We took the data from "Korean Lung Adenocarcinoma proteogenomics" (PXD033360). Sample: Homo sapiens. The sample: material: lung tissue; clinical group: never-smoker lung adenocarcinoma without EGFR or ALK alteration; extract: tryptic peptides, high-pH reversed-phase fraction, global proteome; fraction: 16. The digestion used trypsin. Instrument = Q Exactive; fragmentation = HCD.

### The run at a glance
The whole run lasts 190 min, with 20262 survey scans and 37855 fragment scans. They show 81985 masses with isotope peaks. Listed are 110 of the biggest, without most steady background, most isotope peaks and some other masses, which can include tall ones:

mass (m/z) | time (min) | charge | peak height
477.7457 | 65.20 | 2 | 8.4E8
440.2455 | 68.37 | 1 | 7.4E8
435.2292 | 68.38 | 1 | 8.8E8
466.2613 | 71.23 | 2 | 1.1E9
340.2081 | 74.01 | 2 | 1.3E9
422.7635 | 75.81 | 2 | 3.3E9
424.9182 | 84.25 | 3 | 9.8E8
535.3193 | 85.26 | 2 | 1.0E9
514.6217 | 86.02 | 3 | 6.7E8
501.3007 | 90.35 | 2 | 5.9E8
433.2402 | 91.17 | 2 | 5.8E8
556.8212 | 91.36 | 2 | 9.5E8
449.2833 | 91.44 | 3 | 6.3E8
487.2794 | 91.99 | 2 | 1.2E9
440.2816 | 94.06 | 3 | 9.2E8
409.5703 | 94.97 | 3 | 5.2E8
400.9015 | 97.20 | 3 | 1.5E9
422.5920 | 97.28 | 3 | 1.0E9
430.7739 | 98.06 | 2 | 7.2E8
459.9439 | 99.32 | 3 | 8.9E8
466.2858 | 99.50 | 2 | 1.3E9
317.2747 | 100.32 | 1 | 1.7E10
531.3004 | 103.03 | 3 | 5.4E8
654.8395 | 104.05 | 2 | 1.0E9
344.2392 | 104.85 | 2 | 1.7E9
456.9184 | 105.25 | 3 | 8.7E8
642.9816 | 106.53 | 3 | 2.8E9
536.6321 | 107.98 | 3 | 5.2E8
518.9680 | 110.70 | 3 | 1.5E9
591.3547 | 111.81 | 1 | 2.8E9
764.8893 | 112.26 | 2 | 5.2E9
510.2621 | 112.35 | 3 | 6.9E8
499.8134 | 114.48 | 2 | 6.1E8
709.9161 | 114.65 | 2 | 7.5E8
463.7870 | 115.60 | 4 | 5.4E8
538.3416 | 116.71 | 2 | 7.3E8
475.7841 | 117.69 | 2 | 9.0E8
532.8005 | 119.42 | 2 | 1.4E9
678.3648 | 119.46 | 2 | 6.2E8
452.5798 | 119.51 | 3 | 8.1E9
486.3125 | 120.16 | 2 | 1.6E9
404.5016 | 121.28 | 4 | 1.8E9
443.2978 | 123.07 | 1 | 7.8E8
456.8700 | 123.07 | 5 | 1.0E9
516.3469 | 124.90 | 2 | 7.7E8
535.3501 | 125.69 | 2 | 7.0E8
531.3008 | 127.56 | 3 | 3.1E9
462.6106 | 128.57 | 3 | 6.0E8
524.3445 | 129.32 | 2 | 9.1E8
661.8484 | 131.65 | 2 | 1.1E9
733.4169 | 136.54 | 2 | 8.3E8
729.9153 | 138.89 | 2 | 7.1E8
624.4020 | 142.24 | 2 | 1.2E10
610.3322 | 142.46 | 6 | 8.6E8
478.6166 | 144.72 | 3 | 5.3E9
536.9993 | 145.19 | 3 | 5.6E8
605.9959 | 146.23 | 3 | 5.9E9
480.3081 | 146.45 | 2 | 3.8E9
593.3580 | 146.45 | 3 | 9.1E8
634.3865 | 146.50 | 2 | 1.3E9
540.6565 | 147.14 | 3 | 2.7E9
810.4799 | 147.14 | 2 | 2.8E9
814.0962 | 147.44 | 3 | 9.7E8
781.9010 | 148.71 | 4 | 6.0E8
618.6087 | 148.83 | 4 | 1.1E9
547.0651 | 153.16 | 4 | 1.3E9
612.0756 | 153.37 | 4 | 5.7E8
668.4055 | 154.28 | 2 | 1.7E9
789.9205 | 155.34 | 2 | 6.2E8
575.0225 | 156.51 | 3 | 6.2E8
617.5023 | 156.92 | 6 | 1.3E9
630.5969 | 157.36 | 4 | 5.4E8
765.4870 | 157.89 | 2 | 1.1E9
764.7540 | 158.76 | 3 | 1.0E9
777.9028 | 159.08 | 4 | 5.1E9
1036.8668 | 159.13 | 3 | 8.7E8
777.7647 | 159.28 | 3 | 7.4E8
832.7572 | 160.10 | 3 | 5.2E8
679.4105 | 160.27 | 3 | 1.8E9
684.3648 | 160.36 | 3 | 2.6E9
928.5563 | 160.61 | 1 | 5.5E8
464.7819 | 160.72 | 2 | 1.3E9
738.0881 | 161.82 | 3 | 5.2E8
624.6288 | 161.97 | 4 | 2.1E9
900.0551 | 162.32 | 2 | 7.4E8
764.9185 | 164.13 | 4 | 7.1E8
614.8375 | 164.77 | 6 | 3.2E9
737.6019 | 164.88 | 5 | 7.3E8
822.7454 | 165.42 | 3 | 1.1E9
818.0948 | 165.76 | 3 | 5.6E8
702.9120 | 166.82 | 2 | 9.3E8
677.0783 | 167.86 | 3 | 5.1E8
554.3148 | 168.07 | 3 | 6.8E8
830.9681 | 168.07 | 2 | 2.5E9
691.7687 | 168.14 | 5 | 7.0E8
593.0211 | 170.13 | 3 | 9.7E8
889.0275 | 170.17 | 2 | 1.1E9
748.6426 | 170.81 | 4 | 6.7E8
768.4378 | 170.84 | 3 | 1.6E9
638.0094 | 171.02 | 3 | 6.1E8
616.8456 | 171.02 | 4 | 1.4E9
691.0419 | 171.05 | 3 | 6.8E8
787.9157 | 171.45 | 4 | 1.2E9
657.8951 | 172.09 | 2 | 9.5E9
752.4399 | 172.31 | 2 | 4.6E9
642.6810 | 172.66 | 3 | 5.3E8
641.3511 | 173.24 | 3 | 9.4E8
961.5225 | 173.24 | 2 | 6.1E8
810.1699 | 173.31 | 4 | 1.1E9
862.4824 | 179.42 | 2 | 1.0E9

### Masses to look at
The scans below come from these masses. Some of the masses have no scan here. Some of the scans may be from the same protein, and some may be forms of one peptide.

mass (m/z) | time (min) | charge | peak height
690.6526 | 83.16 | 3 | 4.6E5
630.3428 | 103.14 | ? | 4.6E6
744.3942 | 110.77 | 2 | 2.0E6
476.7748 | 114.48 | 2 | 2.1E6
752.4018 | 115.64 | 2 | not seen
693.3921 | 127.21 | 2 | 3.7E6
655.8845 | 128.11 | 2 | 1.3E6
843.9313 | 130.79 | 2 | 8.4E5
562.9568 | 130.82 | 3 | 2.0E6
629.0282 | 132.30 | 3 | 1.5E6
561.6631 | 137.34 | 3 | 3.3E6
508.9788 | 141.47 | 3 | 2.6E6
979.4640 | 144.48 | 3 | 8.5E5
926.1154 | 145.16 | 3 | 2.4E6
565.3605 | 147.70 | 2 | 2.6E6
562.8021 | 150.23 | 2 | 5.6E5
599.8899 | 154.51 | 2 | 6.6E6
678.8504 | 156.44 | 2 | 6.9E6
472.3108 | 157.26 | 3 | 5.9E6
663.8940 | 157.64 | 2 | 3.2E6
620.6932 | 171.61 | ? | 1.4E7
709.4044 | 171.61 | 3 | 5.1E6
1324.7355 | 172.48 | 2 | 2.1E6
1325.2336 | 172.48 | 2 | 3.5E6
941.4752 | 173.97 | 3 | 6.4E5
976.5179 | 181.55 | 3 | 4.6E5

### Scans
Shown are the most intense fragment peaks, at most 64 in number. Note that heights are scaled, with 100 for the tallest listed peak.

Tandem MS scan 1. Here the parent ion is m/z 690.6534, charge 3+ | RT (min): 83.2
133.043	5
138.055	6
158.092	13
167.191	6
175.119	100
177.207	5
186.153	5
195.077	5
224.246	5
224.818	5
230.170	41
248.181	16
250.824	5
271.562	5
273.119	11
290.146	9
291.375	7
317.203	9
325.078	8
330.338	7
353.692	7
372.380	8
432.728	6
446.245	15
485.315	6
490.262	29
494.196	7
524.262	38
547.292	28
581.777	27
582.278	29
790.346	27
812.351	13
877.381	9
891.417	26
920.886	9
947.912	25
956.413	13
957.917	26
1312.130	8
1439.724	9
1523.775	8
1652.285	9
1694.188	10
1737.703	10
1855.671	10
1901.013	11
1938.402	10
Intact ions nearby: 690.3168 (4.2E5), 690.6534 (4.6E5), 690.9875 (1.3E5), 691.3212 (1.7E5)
Fragment matches: imm. C(cam) at 133.043, y_1-NH3+ at 158.092, y_1+ at 175.119, whole tag at 230.170, y_2-NH3+ at 273.119, y_2+ at 290.146, b_1+ at 317.203, b_2+ at 446.245, y_4+ at 490.262, y_9++ at 524.262, b_3+ at 547.292, y_10++ at 581.777, y_10++ 13C at 582.278, b_12++ at 790.346, y_14++ at 812.351, y_8+ at 891.417, b_15++ at 947.912
Call: (+229.16)-SETAC(+57.02)EDRSNAESLDR selected as M+1
Match confidence: 99%
Other possibilities: n/a
From: Uridine-cytidine kinase-like 1 (UCKL1, Q9NWZ5)

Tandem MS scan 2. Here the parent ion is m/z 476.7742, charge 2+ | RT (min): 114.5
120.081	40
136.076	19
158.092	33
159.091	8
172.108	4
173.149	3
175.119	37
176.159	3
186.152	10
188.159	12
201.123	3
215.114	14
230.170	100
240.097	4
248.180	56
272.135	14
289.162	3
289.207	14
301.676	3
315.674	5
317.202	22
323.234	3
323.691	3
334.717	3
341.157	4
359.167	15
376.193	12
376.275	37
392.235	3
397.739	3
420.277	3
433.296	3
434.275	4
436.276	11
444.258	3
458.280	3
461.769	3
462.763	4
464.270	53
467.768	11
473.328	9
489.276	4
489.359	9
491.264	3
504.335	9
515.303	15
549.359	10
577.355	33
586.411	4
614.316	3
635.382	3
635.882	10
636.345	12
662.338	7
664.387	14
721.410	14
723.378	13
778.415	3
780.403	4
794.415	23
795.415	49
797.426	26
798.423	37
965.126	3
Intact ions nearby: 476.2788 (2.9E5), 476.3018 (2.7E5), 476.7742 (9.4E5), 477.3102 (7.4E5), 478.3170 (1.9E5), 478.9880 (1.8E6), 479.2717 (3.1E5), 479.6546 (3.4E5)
Fragment matches: imm. F at 120.081, y_1-NH3+ at 158.092, y_1+ at 175.119, internal LS at 201.123, y_2-NH3+ at 215.114, whole tag at 230.170, y_3-NH3+ at 272.135, y_3+ at 289.162, a_1+ at 289.207, b_1+ at 317.202, y_4-NH3+ at 359.167, y_4+ at 376.193, a_2+ at 436.276, b_2+ at 464.270, p-H2O++ at 467.768, y_5+ at 489.276, a_3+ at 549.359, b_3+ at 577.355, y_6+ at 636.345, b_4+ at 664.387, b_5+ at 721.410
Call: (+229.16)-SFLSGGR
Match confidence: 99%
Other possibilities: n/a
From: Plexin-B1 (PLXNB1, O43157)

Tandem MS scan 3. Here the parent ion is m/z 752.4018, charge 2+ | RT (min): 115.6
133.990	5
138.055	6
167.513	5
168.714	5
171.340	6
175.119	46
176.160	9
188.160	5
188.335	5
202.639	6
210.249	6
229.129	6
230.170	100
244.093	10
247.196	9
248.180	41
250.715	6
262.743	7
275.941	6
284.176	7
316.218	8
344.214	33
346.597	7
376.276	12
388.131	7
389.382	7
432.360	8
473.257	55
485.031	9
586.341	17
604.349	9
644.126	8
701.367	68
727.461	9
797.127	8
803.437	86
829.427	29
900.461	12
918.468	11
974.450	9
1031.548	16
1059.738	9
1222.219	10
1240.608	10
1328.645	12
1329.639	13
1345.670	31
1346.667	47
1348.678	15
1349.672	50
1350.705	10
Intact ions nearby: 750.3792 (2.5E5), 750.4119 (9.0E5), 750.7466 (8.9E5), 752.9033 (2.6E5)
Fragment matches: y_1+ at 175.119, y_2-NH3+ at 229.129, whole tag at 230.170, internal DQ at 244.093, a_1+ at 316.218, b_1+ at 344.214, b_2+ at 473.257, b_3+ at 586.341, b_4+ at 701.367, y_8+ at 803.437, b_5+ at 829.427, b_6+ at 900.461, y_9+ at 918.468, y_10+ at 1031.548
Call: (+229.16)-NELDQAGSTLAR
Match confidence: 99%
Other possibilities: n/a
From: Heme oxygenase 2 (HMOX2, P30519)

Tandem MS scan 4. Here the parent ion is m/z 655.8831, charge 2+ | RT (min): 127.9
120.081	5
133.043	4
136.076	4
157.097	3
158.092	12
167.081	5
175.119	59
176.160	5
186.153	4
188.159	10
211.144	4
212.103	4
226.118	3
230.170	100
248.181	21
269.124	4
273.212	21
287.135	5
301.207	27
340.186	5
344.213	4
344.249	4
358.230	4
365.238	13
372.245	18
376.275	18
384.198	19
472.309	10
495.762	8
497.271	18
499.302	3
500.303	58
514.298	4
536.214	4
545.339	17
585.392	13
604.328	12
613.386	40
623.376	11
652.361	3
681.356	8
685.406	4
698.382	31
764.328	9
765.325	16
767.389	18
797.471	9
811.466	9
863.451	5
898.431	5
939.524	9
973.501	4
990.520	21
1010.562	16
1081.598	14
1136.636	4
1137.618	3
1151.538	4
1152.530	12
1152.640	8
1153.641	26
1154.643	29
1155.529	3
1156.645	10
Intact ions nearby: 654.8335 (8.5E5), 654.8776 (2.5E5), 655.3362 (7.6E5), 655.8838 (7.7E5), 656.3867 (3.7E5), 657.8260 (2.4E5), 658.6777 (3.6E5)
Fragment matches: y_1-NH3+ at 158.092, y_1+ at 175.119, internal IP at 211.144, whole tag at 230.170, a_1+ at 273.212, y_2-NH3+ at 287.135, b_1+ at 301.207, internal PLE at 340.186, a_2+ at 344.249, b_2+ at 372.245, a_3+ at 472.309, y_4-NH3+ at 497.271, b_3+ at 500.303, y_4+ at 514.298, a_4+ at 585.392, b_4+ at 613.386, y_6-NH3+ at 681.356, y_6+ at 698.382, b_6+ at 797.471, y_7+ at 811.466, y_8+ at 939.524, y_9+ at 1010.562
Call: (+229.16)-AAQIPSPLER
Match confidence: 99%
Other possibilities: n/a
From: Oxysterol-binding protein-related protein 3 (OSBPL3, Q9H4L5)

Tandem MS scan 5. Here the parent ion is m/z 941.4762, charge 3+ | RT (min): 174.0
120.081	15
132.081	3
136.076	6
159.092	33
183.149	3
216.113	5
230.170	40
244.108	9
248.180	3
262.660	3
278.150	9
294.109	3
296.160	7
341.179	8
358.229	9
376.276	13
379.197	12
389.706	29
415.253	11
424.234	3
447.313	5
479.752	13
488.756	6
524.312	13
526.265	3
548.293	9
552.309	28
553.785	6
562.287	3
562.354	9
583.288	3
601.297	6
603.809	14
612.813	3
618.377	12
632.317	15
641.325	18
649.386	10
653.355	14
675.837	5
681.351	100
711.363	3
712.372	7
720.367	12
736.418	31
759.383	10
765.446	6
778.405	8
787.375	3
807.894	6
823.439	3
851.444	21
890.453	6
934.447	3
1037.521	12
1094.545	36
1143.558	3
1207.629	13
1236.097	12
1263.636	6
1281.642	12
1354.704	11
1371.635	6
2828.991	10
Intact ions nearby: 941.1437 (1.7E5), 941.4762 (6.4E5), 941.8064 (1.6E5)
Fragment matches: imm. F at 120.081, imm. W at 159.092, internal GW-CO at 216.113, whole tag at 230.170, internal GW at 244.108, internal PPT-H2O at 278.150, internal PPT at 296.160, b_4++ at 341.179, b_1+ at 358.229, b_5++ at 389.706, b_2+ at 415.253, b_7-H2O++ at 479.752, b_7++ at 488.756, a_3+ at 524.312, b_3+ at 552.309, b_8++ at 562.287, y_2+ at 562.354, internal PPTFTG at 601.297, b_9-H2O++ at 603.809, b_9++ at 612.813, b_10-H2O++ at 632.317, b_10++ at 641.325, y_3+ at 649.386, a_4+ at 653.355, b_4+ at 681.351, y_4+ at 736.418, b_5+ at 778.405, b_12++ at 807.894, y_5+ at 851.444, y_6+ at 1037.521, y_7+ at 1094.545, y_8+ at 1207.629, b_10-H2O+ at 1263.636, b_10+ at 1281.642, y_9+ at 1354.704
Call: (+229.16)-QGHEPPTFTGWFLGWDSSK(+229.16)W selected as M+1
Match confidence: 99%
Other possibilities: n/a
From: Scinderin (SCIN, Q9Y6U3)

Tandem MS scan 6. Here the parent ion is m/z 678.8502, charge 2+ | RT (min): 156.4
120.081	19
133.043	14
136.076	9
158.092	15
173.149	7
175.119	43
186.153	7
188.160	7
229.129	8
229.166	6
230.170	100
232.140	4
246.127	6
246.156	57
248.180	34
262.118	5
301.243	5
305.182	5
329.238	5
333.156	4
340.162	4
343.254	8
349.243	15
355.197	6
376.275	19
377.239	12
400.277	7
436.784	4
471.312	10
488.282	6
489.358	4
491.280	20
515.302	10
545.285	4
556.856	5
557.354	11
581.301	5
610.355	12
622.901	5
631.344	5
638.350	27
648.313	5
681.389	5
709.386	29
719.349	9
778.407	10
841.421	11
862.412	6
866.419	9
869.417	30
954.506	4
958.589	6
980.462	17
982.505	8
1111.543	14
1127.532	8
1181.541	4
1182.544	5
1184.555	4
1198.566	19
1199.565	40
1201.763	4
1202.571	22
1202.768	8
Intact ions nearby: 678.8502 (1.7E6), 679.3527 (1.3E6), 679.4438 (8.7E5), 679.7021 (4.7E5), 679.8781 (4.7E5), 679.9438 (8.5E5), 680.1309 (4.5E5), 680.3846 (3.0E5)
Fragment matches: imm. F at 120.081, imm. C(cam) at 133.043, y_1-NH3+ at 158.092, y_1+ at 175.119, y_2-NH3+ at 229.129, whole tag at 230.170, y_2+ at 246.156, internal NF at 262.118, internal NFA at 333.156, a_1+ at 349.243, b_1+ at 377.239, y_4+ at 488.282, b_2+ at 491.280, a_3+ at 610.355, b_3+ at 638.350, y_5+ at 648.313, a_4+ at 681.389, b_4+ at 709.386, y_6+ at 719.349, a_5+ at 841.421, y_7+ at 866.419, b_5+ at 869.417, a_6+ at 954.506, y_8+ at 980.462, b_6+ at 982.505, b_7+ at 1111.543
Call: (+229.16)-FNFAC(+57.02)LEAR
Match confidence: 99%
Other possibilities: n/a
From: Malonyl-CoA-acyl carrier protein transacylase, mitochondrial (MCAT, Q8IVS2)

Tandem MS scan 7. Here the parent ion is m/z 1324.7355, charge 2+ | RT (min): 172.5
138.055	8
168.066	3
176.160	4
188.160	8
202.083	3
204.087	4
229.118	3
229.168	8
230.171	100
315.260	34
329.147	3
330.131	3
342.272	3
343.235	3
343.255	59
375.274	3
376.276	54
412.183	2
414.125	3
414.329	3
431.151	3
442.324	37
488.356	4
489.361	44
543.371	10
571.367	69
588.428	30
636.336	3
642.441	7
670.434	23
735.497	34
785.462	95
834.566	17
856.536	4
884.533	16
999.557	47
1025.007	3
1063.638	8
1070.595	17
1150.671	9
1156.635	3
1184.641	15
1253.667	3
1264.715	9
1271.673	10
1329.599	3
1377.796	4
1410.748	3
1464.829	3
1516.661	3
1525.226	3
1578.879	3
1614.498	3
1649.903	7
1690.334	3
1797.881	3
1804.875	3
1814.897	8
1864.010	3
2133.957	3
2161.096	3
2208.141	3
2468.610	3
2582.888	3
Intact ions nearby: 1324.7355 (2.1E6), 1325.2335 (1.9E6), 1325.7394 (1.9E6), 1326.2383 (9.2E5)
Fragment matches: internal NS at 202.083, internal VE at 229.118, whole tag at 230.171, a_1+ at 315.260, internal NDV at 329.147, internal DVD at 330.131, b_1+ at 343.255, y_1+ at 376.276, a_2+ at 414.329, internal NSND at 431.151, b_2+ at 442.324, y_2+ at 489.361, a_3+ at 543.371, b_3+ at 571.367, y_3+ at 588.428, a_4+ at 642.441, b_4+ at 670.434, y_4+ at 735.497, b_5+ at 785.462, y_5+ at 834.566, a_6+ at 856.536, b_6+ at 884.533, b_7+ at 999.557, y_7+ at 1063.638, b_8+ at 1070.595, y_8+ at 1150.671, b_9+ at 1184.641, b_10-H2O+ at 1253.667, y_9+ at 1264.715, b_10+ at 1271.673, y_10+ at 1377.796, y_11+ at 1464.829, y_12+ at 1578.879, y_13+ at 1649.903, b_15-NH3+ at 1797.881, b_15+ at 1814.897, y_15+ at 1864.010
Call: (+229.16)-IVEVDVDANSLNSNDVFVLK(+229.16)
Match confidence: 99%
Other possibilities: n/a
From: Scinderin (SCIN, Q9Y6U3)

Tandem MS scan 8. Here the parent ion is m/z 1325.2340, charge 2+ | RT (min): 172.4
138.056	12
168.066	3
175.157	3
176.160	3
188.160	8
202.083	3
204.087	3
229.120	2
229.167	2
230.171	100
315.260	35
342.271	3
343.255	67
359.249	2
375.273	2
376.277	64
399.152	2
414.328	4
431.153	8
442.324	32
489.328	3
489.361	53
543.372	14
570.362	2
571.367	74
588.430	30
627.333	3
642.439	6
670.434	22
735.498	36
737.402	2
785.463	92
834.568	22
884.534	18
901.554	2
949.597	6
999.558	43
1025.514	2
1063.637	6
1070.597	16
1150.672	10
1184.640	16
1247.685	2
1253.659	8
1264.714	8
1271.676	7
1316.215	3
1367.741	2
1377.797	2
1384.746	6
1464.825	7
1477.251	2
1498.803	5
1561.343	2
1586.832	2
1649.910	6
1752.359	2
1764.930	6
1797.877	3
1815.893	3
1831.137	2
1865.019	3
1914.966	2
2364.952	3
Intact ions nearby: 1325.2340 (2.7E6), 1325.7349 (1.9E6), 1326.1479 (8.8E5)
Fragment matches: internal NS at 202.083, internal VE at 229.120, whole tag at 230.171, a_1+ at 315.260, b_1+ at 343.255, y_1-NH3+ at 359.249, y_1+ at 376.277, a_2+ at 414.328, internal NSND at 431.153, b_2+ at 442.324, y_2+ at 489.361, a_3+ at 543.372, b_3+ at 571.367, y_3+ at 588.430, a_4+ at 642.439, b_4+ at 670.434, y_4+ at 735.498, b_5+ at 785.463, y_5+ at 834.568, b_6+ at 884.534, y_6+ at 949.597, b_7+ at 999.558, y_7+ at 1063.637, b_8+ at 1070.597, y_8+ at 1150.672, b_9+ at 1184.640, y_9-NH3+ at 1247.685, b_10-H2O+ at 1253.659, y_9+ at 1264.714, b_10+ at 1271.676, p-NH3++ at 1316.215, b_11-NH3+ at 1367.741, y_10+ at 1377.797, b_11+ at 1384.746, y_11+ at 1464.825, b_12+ at 1498.803, y_13+ at 1649.910, y_14+ at 1764.930, b_15-NH3+ at 1797.877
Call: (+229.16)-IVEVDVDANSLNSNDVFVLK(+229.16) selected as M+1
Match confidence: 99%
Other possibilities: n/a
From: Scinderin (SCIN, Q9Y6U3)

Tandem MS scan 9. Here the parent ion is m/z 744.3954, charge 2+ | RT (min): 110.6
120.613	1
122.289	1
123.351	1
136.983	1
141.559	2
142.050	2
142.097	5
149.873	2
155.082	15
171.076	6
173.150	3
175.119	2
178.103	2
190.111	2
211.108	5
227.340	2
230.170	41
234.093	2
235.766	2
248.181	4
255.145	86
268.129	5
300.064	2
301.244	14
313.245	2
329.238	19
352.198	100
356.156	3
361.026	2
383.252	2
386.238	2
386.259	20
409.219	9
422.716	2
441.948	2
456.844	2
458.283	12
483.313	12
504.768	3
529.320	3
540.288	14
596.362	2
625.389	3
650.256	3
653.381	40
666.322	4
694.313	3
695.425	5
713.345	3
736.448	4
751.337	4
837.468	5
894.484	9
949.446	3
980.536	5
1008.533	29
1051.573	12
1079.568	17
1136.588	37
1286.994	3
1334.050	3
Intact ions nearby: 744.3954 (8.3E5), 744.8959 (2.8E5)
Fragment matches: none made
Call: no confident match

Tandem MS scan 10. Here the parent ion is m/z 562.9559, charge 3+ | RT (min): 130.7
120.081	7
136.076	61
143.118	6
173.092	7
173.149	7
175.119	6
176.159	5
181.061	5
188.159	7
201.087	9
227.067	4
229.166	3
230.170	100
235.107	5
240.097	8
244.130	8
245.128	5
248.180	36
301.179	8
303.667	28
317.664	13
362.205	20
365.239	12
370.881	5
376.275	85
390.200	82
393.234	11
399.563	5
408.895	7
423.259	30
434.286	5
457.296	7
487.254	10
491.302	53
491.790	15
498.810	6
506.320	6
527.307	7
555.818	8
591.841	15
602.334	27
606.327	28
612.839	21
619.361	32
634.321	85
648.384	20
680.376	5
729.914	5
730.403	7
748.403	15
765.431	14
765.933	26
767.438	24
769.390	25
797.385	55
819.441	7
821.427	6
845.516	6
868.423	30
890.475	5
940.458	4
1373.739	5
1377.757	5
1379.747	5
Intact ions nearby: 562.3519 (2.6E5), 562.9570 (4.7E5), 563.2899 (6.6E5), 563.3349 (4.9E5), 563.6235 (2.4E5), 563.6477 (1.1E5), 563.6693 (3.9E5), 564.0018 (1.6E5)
Fragment matches: imm. F at 120.081, imm. Y at 136.076, internal AE-CO at 173.092, internal AE at 201.087, whole tag at 230.170, internal YA at 235.107, internal PF at 245.128, y_3-H2O++ at 301.179, a_1+ at 362.205, y_1+ at 376.275, b_1+ at 390.200, b_2+ at 487.254, y_2+ at 491.302, y_3-NH3+ at 602.334, a_3+ at 606.327, y_3+ at 619.361, b_3+ at 634.321, y_4+ at 748.403, a_4+ at 769.390, b_4+ at 797.385, y_5+ at 819.441, b_5+ at 868.423, y_6+ at 890.475
Call: (+229.16)-C(+57.02)PFYAAEQDK(+229.16)
Match confidence: 99%
Other possibilities: n/a
From: Heme oxygenase 2 (HMOX2, P30519)

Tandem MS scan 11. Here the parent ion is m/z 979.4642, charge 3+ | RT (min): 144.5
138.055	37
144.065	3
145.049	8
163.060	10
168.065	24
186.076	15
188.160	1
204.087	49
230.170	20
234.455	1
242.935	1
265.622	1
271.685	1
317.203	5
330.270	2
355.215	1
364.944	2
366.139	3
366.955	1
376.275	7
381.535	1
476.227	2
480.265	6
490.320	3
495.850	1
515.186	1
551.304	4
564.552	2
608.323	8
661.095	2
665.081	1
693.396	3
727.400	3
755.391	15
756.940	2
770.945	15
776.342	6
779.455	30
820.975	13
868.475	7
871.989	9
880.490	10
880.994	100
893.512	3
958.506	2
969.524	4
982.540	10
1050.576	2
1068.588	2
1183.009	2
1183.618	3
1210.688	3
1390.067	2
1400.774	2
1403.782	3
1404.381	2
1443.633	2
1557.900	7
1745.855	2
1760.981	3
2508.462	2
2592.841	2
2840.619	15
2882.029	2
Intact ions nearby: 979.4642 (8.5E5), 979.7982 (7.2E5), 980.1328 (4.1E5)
Fragment matches: HexNAc fragment oxonium at 138.055, HexNAc fragment oxonium at 144.065, HexNAc-2H2O oxonium at 168.065, HexNAc-H2O oxonium at 186.076, HexNAc oxonium at 204.087, whole tag at 230.170, b_1+ at 317.203, HexHexNAc oxonium at 366.139, y_1+ at 376.275, b_2+ at 480.265, y_2+ at 490.320, b_3+ at 551.304, b_4+ at 608.323, a_5+ at 727.400, b_5+ at 755.391, Y0++ at 779.455, b_6+ at 868.475, Y1++ at 880.994, b_7+ at 969.524, Y2++ at 982.540, b_8-H2O+ at 1050.576, b_8+ at 1068.588, Y0+ at 1557.900, Y1+ at 1760.981
Call: (+229.16)-SYAGFLTVN(+1378.48)K(+229.16)
Match confidence: 90%
Other possibilities: n/a
From: Probable serine carboxypeptidase CPVL (CPVL, Q9H3G5)

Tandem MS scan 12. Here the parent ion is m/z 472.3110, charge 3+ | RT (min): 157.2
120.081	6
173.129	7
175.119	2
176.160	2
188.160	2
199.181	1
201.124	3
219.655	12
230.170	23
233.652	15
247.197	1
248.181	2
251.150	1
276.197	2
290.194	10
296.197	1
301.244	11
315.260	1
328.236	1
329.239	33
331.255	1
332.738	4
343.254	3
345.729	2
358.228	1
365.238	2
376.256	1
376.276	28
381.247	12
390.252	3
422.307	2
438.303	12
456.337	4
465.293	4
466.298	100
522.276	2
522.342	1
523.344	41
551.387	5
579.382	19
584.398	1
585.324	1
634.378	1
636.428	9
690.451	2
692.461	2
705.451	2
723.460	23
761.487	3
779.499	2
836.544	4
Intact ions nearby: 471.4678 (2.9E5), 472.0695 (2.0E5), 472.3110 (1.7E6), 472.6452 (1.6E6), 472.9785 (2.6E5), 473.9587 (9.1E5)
Fragment matches: imm. F at 120.081, internal LS-CO at 173.129, internal LS at 201.124, whole tag at 230.170, b_2++ at 233.652, internal HL at 251.150, b_3++ at 290.194, a_1+ at 301.244, b_1+ at 329.239, y_1+ at 376.276, b_5-H2O++ at 381.247, b_5++ at 390.252, a_2+ at 438.303, b_2+ at 466.298, y_2+ at 523.344, a_3+ at 551.387, b_3+ at 579.382, y_3+ at 636.428, b_4+ at 692.461, y_4-H2O+ at 705.451, y_4+ at 723.460, b_5-H2O+ at 761.487, b_5+ at 779.499, y_5+ at 836.544
Call: (+229.16)-VHLLSLFK(+229.16)
Match confidence: 99%
Other possibilities: n/a
From: Scinderin (SCIN, Q9Y6U3)

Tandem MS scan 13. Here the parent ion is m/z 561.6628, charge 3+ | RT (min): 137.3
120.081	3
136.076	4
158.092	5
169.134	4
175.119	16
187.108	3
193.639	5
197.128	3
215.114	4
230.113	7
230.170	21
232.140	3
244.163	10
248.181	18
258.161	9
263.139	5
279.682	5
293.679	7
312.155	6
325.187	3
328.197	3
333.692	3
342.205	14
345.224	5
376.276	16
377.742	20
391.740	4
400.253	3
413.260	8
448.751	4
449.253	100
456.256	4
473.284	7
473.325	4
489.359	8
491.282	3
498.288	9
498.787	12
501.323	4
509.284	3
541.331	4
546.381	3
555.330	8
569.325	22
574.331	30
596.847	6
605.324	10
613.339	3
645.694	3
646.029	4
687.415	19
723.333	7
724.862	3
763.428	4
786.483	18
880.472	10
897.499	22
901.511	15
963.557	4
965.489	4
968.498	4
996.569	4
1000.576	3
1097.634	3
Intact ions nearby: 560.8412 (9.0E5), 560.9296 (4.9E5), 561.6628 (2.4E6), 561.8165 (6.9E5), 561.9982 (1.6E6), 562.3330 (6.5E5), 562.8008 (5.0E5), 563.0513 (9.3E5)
Fragment matches: y_1-NH3+ at 158.092, internal PV-CO at 169.134, y_1+ at 175.119, b_1++ at 193.639, internal PV at 197.128, y_2-NH3+ at 215.114, internal TQ at 230.113, whole tag at 230.170, y_2+ at 232.140, b_2++ at 258.161, b_3++ at 293.679, internal PVD at 312.155, y_3-NH3+ at 328.197, b_4-NH3++ at 333.692, b_4++ at 342.205, y_3+ at 345.224, b_5++ at 391.740, b_6++ at 449.253, y_4-NH3+ at 456.256, y_4+ at 473.284, b_2-NH3+ at 498.288, b_7++ at 498.787, b_8++ at 555.330, b_3-NH3+ at 569.325, y_5+ at 574.331, b_9-H2O++ at 596.847, y_6+ at 687.415, y_7+ at 786.483, b_6-NH3+ at 880.472, b_6+ at 897.499, y_8+ at 901.511, b_7+ at 996.569, y_9+ at 1000.576, y_10+ at 1097.634
Call: (+229.16)-REAPVDVLTQIGR
Match confidence: 99%
Other possibilities: n/a
From: Voltage-gated monoatomic cation channel TMEM109 (TMEM109, Q9BVC6)

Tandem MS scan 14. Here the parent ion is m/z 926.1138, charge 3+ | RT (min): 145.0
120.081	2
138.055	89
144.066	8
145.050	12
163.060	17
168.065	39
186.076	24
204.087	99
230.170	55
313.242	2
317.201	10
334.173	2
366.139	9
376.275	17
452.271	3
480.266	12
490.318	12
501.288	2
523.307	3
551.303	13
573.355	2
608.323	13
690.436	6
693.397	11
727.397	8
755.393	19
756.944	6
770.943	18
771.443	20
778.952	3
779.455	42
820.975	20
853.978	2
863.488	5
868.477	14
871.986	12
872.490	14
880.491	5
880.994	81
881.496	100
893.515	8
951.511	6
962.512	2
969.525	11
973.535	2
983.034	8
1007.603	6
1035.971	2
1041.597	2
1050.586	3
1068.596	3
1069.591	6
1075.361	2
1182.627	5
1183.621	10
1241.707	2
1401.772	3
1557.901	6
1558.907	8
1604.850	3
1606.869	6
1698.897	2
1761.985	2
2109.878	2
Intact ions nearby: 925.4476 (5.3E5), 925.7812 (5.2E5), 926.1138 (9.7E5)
Fragment matches: imm. F at 120.081, HexNAc fragment oxonium at 138.055, HexNAc fragment oxonium at 144.066, HexNAc-2H2O oxonium at 168.065, HexNAc-H2O oxonium at 186.076, HexNAc oxonium at 204.087, whole tag at 230.170, b_1+ at 317.201, HexHexNAc oxonium at 366.139, y_1+ at 376.275, a_2+ at 452.271, b_2+ at 480.266, y_2+ at 490.318, a_3+ at 523.307, b_3+ at 551.303, b_4+ at 608.323, y_4+ at 690.436, a_5+ at 727.397, b_5+ at 755.393, Y0++ at 779.455, b_6+ at 868.477, Y1++ at 880.994, Y1++ 13C at 881.496, b_7-H2O+ at 951.511, b_7+ at 969.525, y_7+ at 1007.603, b_8-H2O+ at 1050.586, b_8+ at 1068.596, b_8+ 13C at 1069.591, b_9+ at 1182.627, b_9+ 13C at 1183.621, y_9+ at 1241.707, Y0+ at 1557.901, Y0+ 13C at 1558.907
Call: (+229.16)-SYAGFLTVN(+1216.42)K(+229.16) selected as M+2
Match confidence: 90%
Other possibilities: n/a
From: Probable serine carboxypeptidase CPVL (CPVL, Q9H3G5)

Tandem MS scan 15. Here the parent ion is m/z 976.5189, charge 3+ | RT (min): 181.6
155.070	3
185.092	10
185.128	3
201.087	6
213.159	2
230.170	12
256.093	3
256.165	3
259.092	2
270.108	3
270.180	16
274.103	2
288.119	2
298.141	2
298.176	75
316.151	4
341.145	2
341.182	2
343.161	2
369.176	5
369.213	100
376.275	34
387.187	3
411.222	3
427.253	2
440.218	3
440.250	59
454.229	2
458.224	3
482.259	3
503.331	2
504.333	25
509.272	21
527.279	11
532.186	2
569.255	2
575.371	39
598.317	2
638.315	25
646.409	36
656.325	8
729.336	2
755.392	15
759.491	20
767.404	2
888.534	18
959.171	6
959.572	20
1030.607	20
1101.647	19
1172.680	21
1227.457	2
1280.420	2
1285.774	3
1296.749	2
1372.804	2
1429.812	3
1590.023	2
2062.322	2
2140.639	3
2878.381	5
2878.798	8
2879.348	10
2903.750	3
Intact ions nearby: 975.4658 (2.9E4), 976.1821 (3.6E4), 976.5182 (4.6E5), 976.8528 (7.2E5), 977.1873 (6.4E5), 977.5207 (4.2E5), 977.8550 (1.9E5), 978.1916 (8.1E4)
Fragment matches: b_2+ at 185.092, internal AI at 185.128, internal AE at 201.087, internal VL at 213.159, whole tag at 230.170, internal DSA-H2O at 256.093, internal AIA at 256.165, internal EE at 259.092, internal ASE-H2O at 270.108, a_3+ at 270.180, internal DSA at 274.103, internal ASE at 288.119, internal SEV-H2O at 298.141, b_3+ at 298.176, internal SEV at 316.151, internal AAAE at 343.161, b_4+ at 369.213, y_1+ at 376.275, internal ASEV at 387.187, internal VLVD at 427.253, b_5+ at 440.250, y_2+ at 504.333, b_6-H2O+ at 509.272, b_6+ at 527.279, y_3+ at 575.371, b_7-H2O+ at 638.315, y_4+ at 646.409, b_7+ at 656.325, b_8+ at 755.392, y_5+ at 759.491, y_6+ at 888.534, y_7+ at 959.572, y_8+ at 1030.607, y_9+ at 1101.647, y_10+ at 1172.680, y_11+ at 1285.774, y_12+ at 1372.804, y_13+ at 1429.812
Call: (+42.01)-AAIAASEVLVDSAEEGSLAAAAELAAQK(+229.16)
Match confidence: 99%
Other possibilities: n/a
From: Pre-mRNA-splicing factor SYF2 (SYF2, O95926)

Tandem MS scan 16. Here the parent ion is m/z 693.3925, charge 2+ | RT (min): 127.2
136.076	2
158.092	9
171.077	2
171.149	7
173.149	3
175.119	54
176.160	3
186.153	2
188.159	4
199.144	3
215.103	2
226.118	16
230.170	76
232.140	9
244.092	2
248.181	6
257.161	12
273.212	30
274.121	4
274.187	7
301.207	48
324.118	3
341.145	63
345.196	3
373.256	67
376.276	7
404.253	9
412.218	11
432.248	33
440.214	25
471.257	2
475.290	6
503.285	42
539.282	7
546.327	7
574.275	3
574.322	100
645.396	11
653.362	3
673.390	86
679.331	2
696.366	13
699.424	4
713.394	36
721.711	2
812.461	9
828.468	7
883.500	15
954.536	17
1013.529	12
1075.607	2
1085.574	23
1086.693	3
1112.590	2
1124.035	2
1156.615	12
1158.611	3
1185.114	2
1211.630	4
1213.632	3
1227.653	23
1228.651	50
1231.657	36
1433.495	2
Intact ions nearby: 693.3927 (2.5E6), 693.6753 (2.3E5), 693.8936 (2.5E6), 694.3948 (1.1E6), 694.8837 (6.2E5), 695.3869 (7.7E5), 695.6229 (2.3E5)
Fragment matches: y_1-NH3+ at 158.092, internal VV-CO at 171.149, y_1+ at 175.119, internal VV at 199.144, internal DV at 215.103, internal PQ at 226.118, whole tag at 230.170, internal QD at 244.092, y_2-NH3+ at 257.161, a_1+ at 273.212, internal MAA at 274.121, y_2+ at 274.187, b_1+ at 301.207, internal PQD at 341.145, y_3+ at 373.256, a_2+ at 404.253, b_2+ at 432.248, internal VPQD at 440.214, y_4-NH3+ at 471.257, a_3+ at 475.290, b_3+ at 503.285, internal PQDVV at 539.282, a_4+ at 546.327, b_4+ at 574.322, a_5+ at 645.396, b_5+ at 673.390, y_6-NH3+ at 696.366, y_6+ at 713.394, y_7+ at 812.461, y_8+ at 883.500, y_9+ at 954.536, b_8+ at 1013.529, y_10+ at 1085.574, b_9+ at 1112.590
Call: (+229.16)-AMAAVPQDVVR
Match confidence: 99%
Other possibilities: n/a
From: BOS complex subunit NCLN (NCLN, Q969V3)

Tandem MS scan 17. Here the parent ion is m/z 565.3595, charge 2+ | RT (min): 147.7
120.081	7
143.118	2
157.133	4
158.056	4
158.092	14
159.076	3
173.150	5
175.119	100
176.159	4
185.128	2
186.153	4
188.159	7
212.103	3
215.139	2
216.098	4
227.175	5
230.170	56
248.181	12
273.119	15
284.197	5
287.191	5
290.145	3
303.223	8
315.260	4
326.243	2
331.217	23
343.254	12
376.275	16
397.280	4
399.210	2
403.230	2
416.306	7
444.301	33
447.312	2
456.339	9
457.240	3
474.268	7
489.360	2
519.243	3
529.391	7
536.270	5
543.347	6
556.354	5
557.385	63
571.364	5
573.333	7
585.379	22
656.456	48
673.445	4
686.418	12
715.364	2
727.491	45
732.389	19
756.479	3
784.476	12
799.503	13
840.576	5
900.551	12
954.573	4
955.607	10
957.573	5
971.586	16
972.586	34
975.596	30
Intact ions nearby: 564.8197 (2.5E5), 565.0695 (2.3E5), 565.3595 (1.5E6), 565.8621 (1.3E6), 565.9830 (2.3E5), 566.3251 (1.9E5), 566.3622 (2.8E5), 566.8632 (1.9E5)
Fragment matches: internal AI-CO at 157.133, y_1-NH3+ at 158.092, y_1+ at 175.119, internal AI at 185.128, internal LL at 227.175, whole tag at 230.170, y_2-NH3+ at 273.119, internal LVA at 284.197, y_2+ at 290.145, a_1+ at 303.223, internal LLV at 326.243, b_1+ at 331.217, internal LLVA at 397.280, y_3+ at 403.230, a_2+ at 416.306, b_2+ at 444.301, y_4-NH3+ at 457.240, y_4+ at 474.268, a_3+ at 529.391, p-H2O++ at 556.354, b_3+ at 557.385, y_5+ at 573.333, b_4+ at 656.456, y_6+ at 686.418, b_5+ at 727.491, y_7+ at 799.503, b_6+ at 840.576, b_7+ at 955.607
Call: (+229.16)-TLLVAIDR
Match confidence: 99%
Other possibilities: n/a
From: SID1 transmembrane family member 2 (SIDT2, Q8NBJ9)

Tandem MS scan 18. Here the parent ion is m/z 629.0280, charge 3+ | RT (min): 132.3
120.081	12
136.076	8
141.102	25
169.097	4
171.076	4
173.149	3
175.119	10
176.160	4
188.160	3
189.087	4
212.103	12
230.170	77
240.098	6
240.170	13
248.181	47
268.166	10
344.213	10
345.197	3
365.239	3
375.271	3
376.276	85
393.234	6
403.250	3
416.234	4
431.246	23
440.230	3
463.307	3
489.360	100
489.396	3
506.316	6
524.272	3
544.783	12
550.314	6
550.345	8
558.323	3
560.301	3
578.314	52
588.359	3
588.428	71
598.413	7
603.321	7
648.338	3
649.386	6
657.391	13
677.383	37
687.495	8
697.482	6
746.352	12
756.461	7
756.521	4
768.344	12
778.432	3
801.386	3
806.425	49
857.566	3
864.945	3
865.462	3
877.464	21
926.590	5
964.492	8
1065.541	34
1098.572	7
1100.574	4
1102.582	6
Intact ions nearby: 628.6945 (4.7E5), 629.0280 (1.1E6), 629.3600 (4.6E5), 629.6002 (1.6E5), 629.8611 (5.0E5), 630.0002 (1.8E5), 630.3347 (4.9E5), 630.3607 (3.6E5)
Fragment matches: imm. F at 120.081, whole tag at 230.170, b_1+ at 344.213, y_1+ at 376.276, a_2+ at 403.250, b_2+ at 431.246, y_2+ at 489.360, a_3+ at 550.314, b_3-H2O+ at 560.301, b_3+ at 578.314, y_3+ at 588.428, a_4+ at 649.386, b_4+ at 677.383, y_4+ at 687.495, y_5-H2O+ at 756.521, a_5+ at 778.432, b_5+ at 806.425, y_6-CH4SO+ at 857.566, b_6+ at 877.464, b_7+ at 964.492
Call: (+229.16)-NSFVEASM(+15.99)SVVLK(+229.16)
Match confidence: 90%
Other possibilities: n/a
From: All-trans-retinol 13,14-reductase (RETSAT, Q6NUM9)

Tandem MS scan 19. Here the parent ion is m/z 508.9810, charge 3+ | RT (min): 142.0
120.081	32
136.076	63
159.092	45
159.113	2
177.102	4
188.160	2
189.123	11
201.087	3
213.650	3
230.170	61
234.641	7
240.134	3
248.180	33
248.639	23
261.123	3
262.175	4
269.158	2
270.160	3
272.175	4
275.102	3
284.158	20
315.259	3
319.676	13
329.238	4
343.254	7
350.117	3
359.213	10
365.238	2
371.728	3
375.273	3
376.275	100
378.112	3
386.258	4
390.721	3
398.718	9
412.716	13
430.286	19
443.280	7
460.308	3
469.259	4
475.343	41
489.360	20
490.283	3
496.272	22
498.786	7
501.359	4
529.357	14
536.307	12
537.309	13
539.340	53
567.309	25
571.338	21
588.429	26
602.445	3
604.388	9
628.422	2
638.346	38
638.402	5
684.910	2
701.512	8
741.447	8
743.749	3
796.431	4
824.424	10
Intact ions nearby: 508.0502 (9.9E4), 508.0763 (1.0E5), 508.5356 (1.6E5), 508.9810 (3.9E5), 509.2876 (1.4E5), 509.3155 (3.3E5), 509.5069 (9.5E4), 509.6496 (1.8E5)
Fragment matches: imm. W at 159.092, whole tag at 230.170, b_2++ at 248.639, b_3++ at 284.158, b_4++ at 319.676, b_1+ at 359.213, y_1+ at 376.275, b_5++ at 412.716, b_6++ at 469.259, y_2+ at 475.343, b_2+ at 496.272, b_3+ at 567.309, y_3+ at 588.429, b_4+ at 638.346, y_4+ at 701.512, a_5+ at 796.431, b_5+ at 824.424
Call: (+229.16)-EHAAWLLVK(+229.16)
Match confidence: 99%
Other possibilities: n/a
From: tRNA pseudouridine synthase Pus10 (PUS10, Q3MIT2)

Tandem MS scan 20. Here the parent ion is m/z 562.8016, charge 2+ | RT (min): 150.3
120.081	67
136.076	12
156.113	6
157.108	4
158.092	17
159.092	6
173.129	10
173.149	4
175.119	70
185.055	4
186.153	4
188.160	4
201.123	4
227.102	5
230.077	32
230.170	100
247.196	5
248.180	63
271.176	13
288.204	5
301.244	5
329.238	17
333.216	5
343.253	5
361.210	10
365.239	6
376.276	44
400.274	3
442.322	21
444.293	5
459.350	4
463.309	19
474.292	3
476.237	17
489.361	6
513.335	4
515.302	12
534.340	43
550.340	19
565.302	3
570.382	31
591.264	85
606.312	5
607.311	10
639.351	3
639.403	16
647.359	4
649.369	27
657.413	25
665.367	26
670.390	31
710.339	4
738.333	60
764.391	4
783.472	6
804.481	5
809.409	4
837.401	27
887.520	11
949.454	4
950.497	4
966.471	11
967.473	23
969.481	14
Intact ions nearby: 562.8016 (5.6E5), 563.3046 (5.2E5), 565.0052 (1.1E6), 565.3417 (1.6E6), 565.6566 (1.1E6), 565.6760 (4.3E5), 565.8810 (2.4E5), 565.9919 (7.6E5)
Fragment matches: imm. F at 120.081, y_1-H2O+ at 157.108, y_1-NH3+ at 158.092, y_1+ at 175.119, whole tag at 230.170, y_2-NH3+ at 271.176, y_2+ at 288.204, a_1+ at 333.216, b_1+ at 361.210, b_2+ at 476.237, y_4+ at 534.340, b_3+ at 591.264, y_5+ at 649.369, a_4+ at 710.339, b_4+ at 738.333, y_6+ at 764.391, a_5+ at 809.409, b_5+ at 837.401
Call: (+229.16)-MDDFVLR
Match confidence: 99%
Other possibilities: n/a
From: SID1 transmembrane family member 2 (SIDT2, Q8NBJ9)

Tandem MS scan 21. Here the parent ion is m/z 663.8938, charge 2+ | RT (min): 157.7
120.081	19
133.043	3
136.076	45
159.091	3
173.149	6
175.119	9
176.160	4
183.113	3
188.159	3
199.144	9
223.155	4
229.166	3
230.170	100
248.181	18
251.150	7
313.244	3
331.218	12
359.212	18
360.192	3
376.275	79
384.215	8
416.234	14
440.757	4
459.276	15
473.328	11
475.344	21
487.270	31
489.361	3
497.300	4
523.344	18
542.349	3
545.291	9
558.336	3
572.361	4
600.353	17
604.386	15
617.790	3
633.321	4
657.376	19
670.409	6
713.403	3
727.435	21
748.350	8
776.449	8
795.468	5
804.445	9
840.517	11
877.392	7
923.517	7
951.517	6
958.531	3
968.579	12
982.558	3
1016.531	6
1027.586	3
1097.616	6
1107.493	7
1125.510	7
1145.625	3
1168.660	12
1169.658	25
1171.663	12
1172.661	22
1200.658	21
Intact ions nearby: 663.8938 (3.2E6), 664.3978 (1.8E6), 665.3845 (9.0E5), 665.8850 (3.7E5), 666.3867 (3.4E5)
Fragment matches: imm. F at 120.081, whole tag at 230.170, a_1+ at 331.218, b_1+ at 359.212, y_1+ at 376.275, b_2+ at 416.234, a_3+ at 459.276, b_3+ at 487.270, y_2+ at 523.344, a_4+ at 572.361, b_4+ at 600.353, b_5+ at 657.376, y_3+ at 670.409, y_4+ at 727.435, a_6+ at 776.449, b_6+ at 804.445, y_5+ at 840.517, a_7+ at 923.517, b_7+ at 951.517, y_7+ at 968.579
Call: (+229.16)-EGALGFFK(+229.16)
Match confidence: 99%
Other possibilities: n/a
From: Mitochondrial thiamine pyrophosphate carrier (SLC25A19, Q9HC21)

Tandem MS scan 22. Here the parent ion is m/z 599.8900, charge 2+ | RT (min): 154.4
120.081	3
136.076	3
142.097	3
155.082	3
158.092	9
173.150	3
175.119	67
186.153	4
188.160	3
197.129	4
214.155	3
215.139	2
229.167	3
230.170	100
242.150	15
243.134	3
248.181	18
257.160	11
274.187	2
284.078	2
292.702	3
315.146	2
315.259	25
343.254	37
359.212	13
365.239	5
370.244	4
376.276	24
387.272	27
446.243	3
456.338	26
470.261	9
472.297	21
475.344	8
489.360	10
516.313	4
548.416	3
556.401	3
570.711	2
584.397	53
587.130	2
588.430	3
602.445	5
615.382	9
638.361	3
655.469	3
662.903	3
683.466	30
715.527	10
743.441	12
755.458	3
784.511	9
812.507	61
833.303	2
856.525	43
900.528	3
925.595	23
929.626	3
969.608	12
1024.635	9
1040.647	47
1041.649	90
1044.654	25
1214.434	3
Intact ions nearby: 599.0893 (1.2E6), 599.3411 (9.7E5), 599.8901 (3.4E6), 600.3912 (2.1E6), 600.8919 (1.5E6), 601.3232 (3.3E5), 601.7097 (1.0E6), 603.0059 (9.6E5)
Fragment matches: y_1-NH3+ at 158.092, y_1+ at 175.119, internal LQ-CO at 214.155, internal EL-CO at 215.139, whole tag at 230.170, internal LQ at 242.150, internal EL at 243.134, y_2-NH3+ at 257.160, y_2+ at 274.187, a_1+ at 315.259, b_1+ at 343.254, y_3-NH3+ at 370.244, y_3+ at 387.272, b_2+ at 456.338, internal LQVE at 470.261, y_4+ at 516.313, a_3+ at 556.401, b_3+ at 584.397, y_5+ at 615.382, a_4+ at 655.469, b_4+ at 683.466, y_6+ at 743.441, a_5+ at 784.511, b_5+ at 812.507, y_7+ at 856.525, b_6+ at 925.595
Call: (+229.16)-ILQVELVR
Match confidence: 99%
Other possibilities: n/a
From: Macrophage-stimulating protein receptor (MST1R, Q04912)

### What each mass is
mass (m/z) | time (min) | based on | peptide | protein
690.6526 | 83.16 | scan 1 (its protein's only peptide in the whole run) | (+229.16)-SETAC(+57.02)EDRSNAESLDR selected as M+1 | UCKL1 (rests on one peptide)
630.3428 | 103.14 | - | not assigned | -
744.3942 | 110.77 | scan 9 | not assigned | -
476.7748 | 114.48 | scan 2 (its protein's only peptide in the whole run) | (+229.16)-SFLSGGR | PLXNB1 (rests on one peptide)
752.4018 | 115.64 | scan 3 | (+229.16)-NELDQAGSTLAR | HMOX2
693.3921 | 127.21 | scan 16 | (+229.16)-AMAAVPQDVVR | NCLN
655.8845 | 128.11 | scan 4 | (+229.16)-AAQIPSPLER | OSBPL3
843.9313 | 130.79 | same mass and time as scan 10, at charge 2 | (+229.16)-C(+57.02)PFYAAEQDK(+229.16) | HMOX2
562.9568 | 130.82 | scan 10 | (+229.16)-C(+57.02)PFYAAEQDK(+229.16) | HMOX2
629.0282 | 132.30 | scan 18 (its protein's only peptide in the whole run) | (+229.16)-NSFVEASM(+15.99)SVVLK(+229.16) | RETSAT (rests on one peptide)
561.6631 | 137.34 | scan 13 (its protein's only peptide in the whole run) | (+229.16)-REAPVDVLTQIGR | TMEM109 (rests on one peptide)
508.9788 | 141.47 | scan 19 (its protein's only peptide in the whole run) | (+229.16)-EHAAWLLVK(+229.16) | PUS10 (rests on one peptide)
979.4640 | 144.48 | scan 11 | (+229.16)-SYAGFLTVN(+1378.48)K(+229.16) | CPVL
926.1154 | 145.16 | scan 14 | (+229.16)-SYAGFLTVN(+1216.42)K(+229.16) selected as M+2 | CPVL
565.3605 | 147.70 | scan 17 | (+229.16)-TLLVAIDR | SIDT2
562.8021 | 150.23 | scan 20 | (+229.16)-MDDFVLR | SIDT2
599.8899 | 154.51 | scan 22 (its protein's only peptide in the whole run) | (+229.16)-ILQVELVR | MST1R (rests on one peptide)
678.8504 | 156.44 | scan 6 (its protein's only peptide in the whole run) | (+229.16)-FNFAC(+57.02)LEAR | MCAT (rests on one peptide)
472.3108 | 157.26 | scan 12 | (+229.16)-VHLLSLFK(+229.16) | SCIN
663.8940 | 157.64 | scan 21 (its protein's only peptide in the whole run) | (+229.16)-EGALGFFK(+229.16) | SLC25A19 (rests on one peptide)
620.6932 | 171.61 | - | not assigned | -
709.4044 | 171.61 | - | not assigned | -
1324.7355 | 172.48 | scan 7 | (+229.16)-IVEVDVDANSLNSNDVFVLK(+229.16) | SCIN
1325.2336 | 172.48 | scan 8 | (+229.16)-IVEVDVDANSLNSNDVFVLK(+229.16) selected as M+1 | SCIN
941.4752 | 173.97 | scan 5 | (+229.16)-QGHEPPTFTGWFLGWDSSK(+229.16)W selected as M+1 | SCIN
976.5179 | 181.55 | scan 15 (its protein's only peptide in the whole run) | (+42.01)-AAIAASEVLVDSAEEGSLAAAAELAAQK(+229.16) | SYF2 (rests on one peptide)

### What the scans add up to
- Scans 3 and 10: 2 peptides of Heme oxygenase 2 (HMOX2, P30519). These scans cover residues 235-246 and 265-274 of its 316 residues.
- Scans 5, 7, 8 and 12: 3 peptides of Scinderin (SCIN, Q9Y6U3). These scans cover residues 480-487, 525-544 and 696-715 of its 715 residues.
- Scans 17 and 20: 2 peptides of SID1 transmembrane family member 2 (SIDT2, Q8NBJ9). These scans cover residues 151-157 and 326-333 of its 832 residues.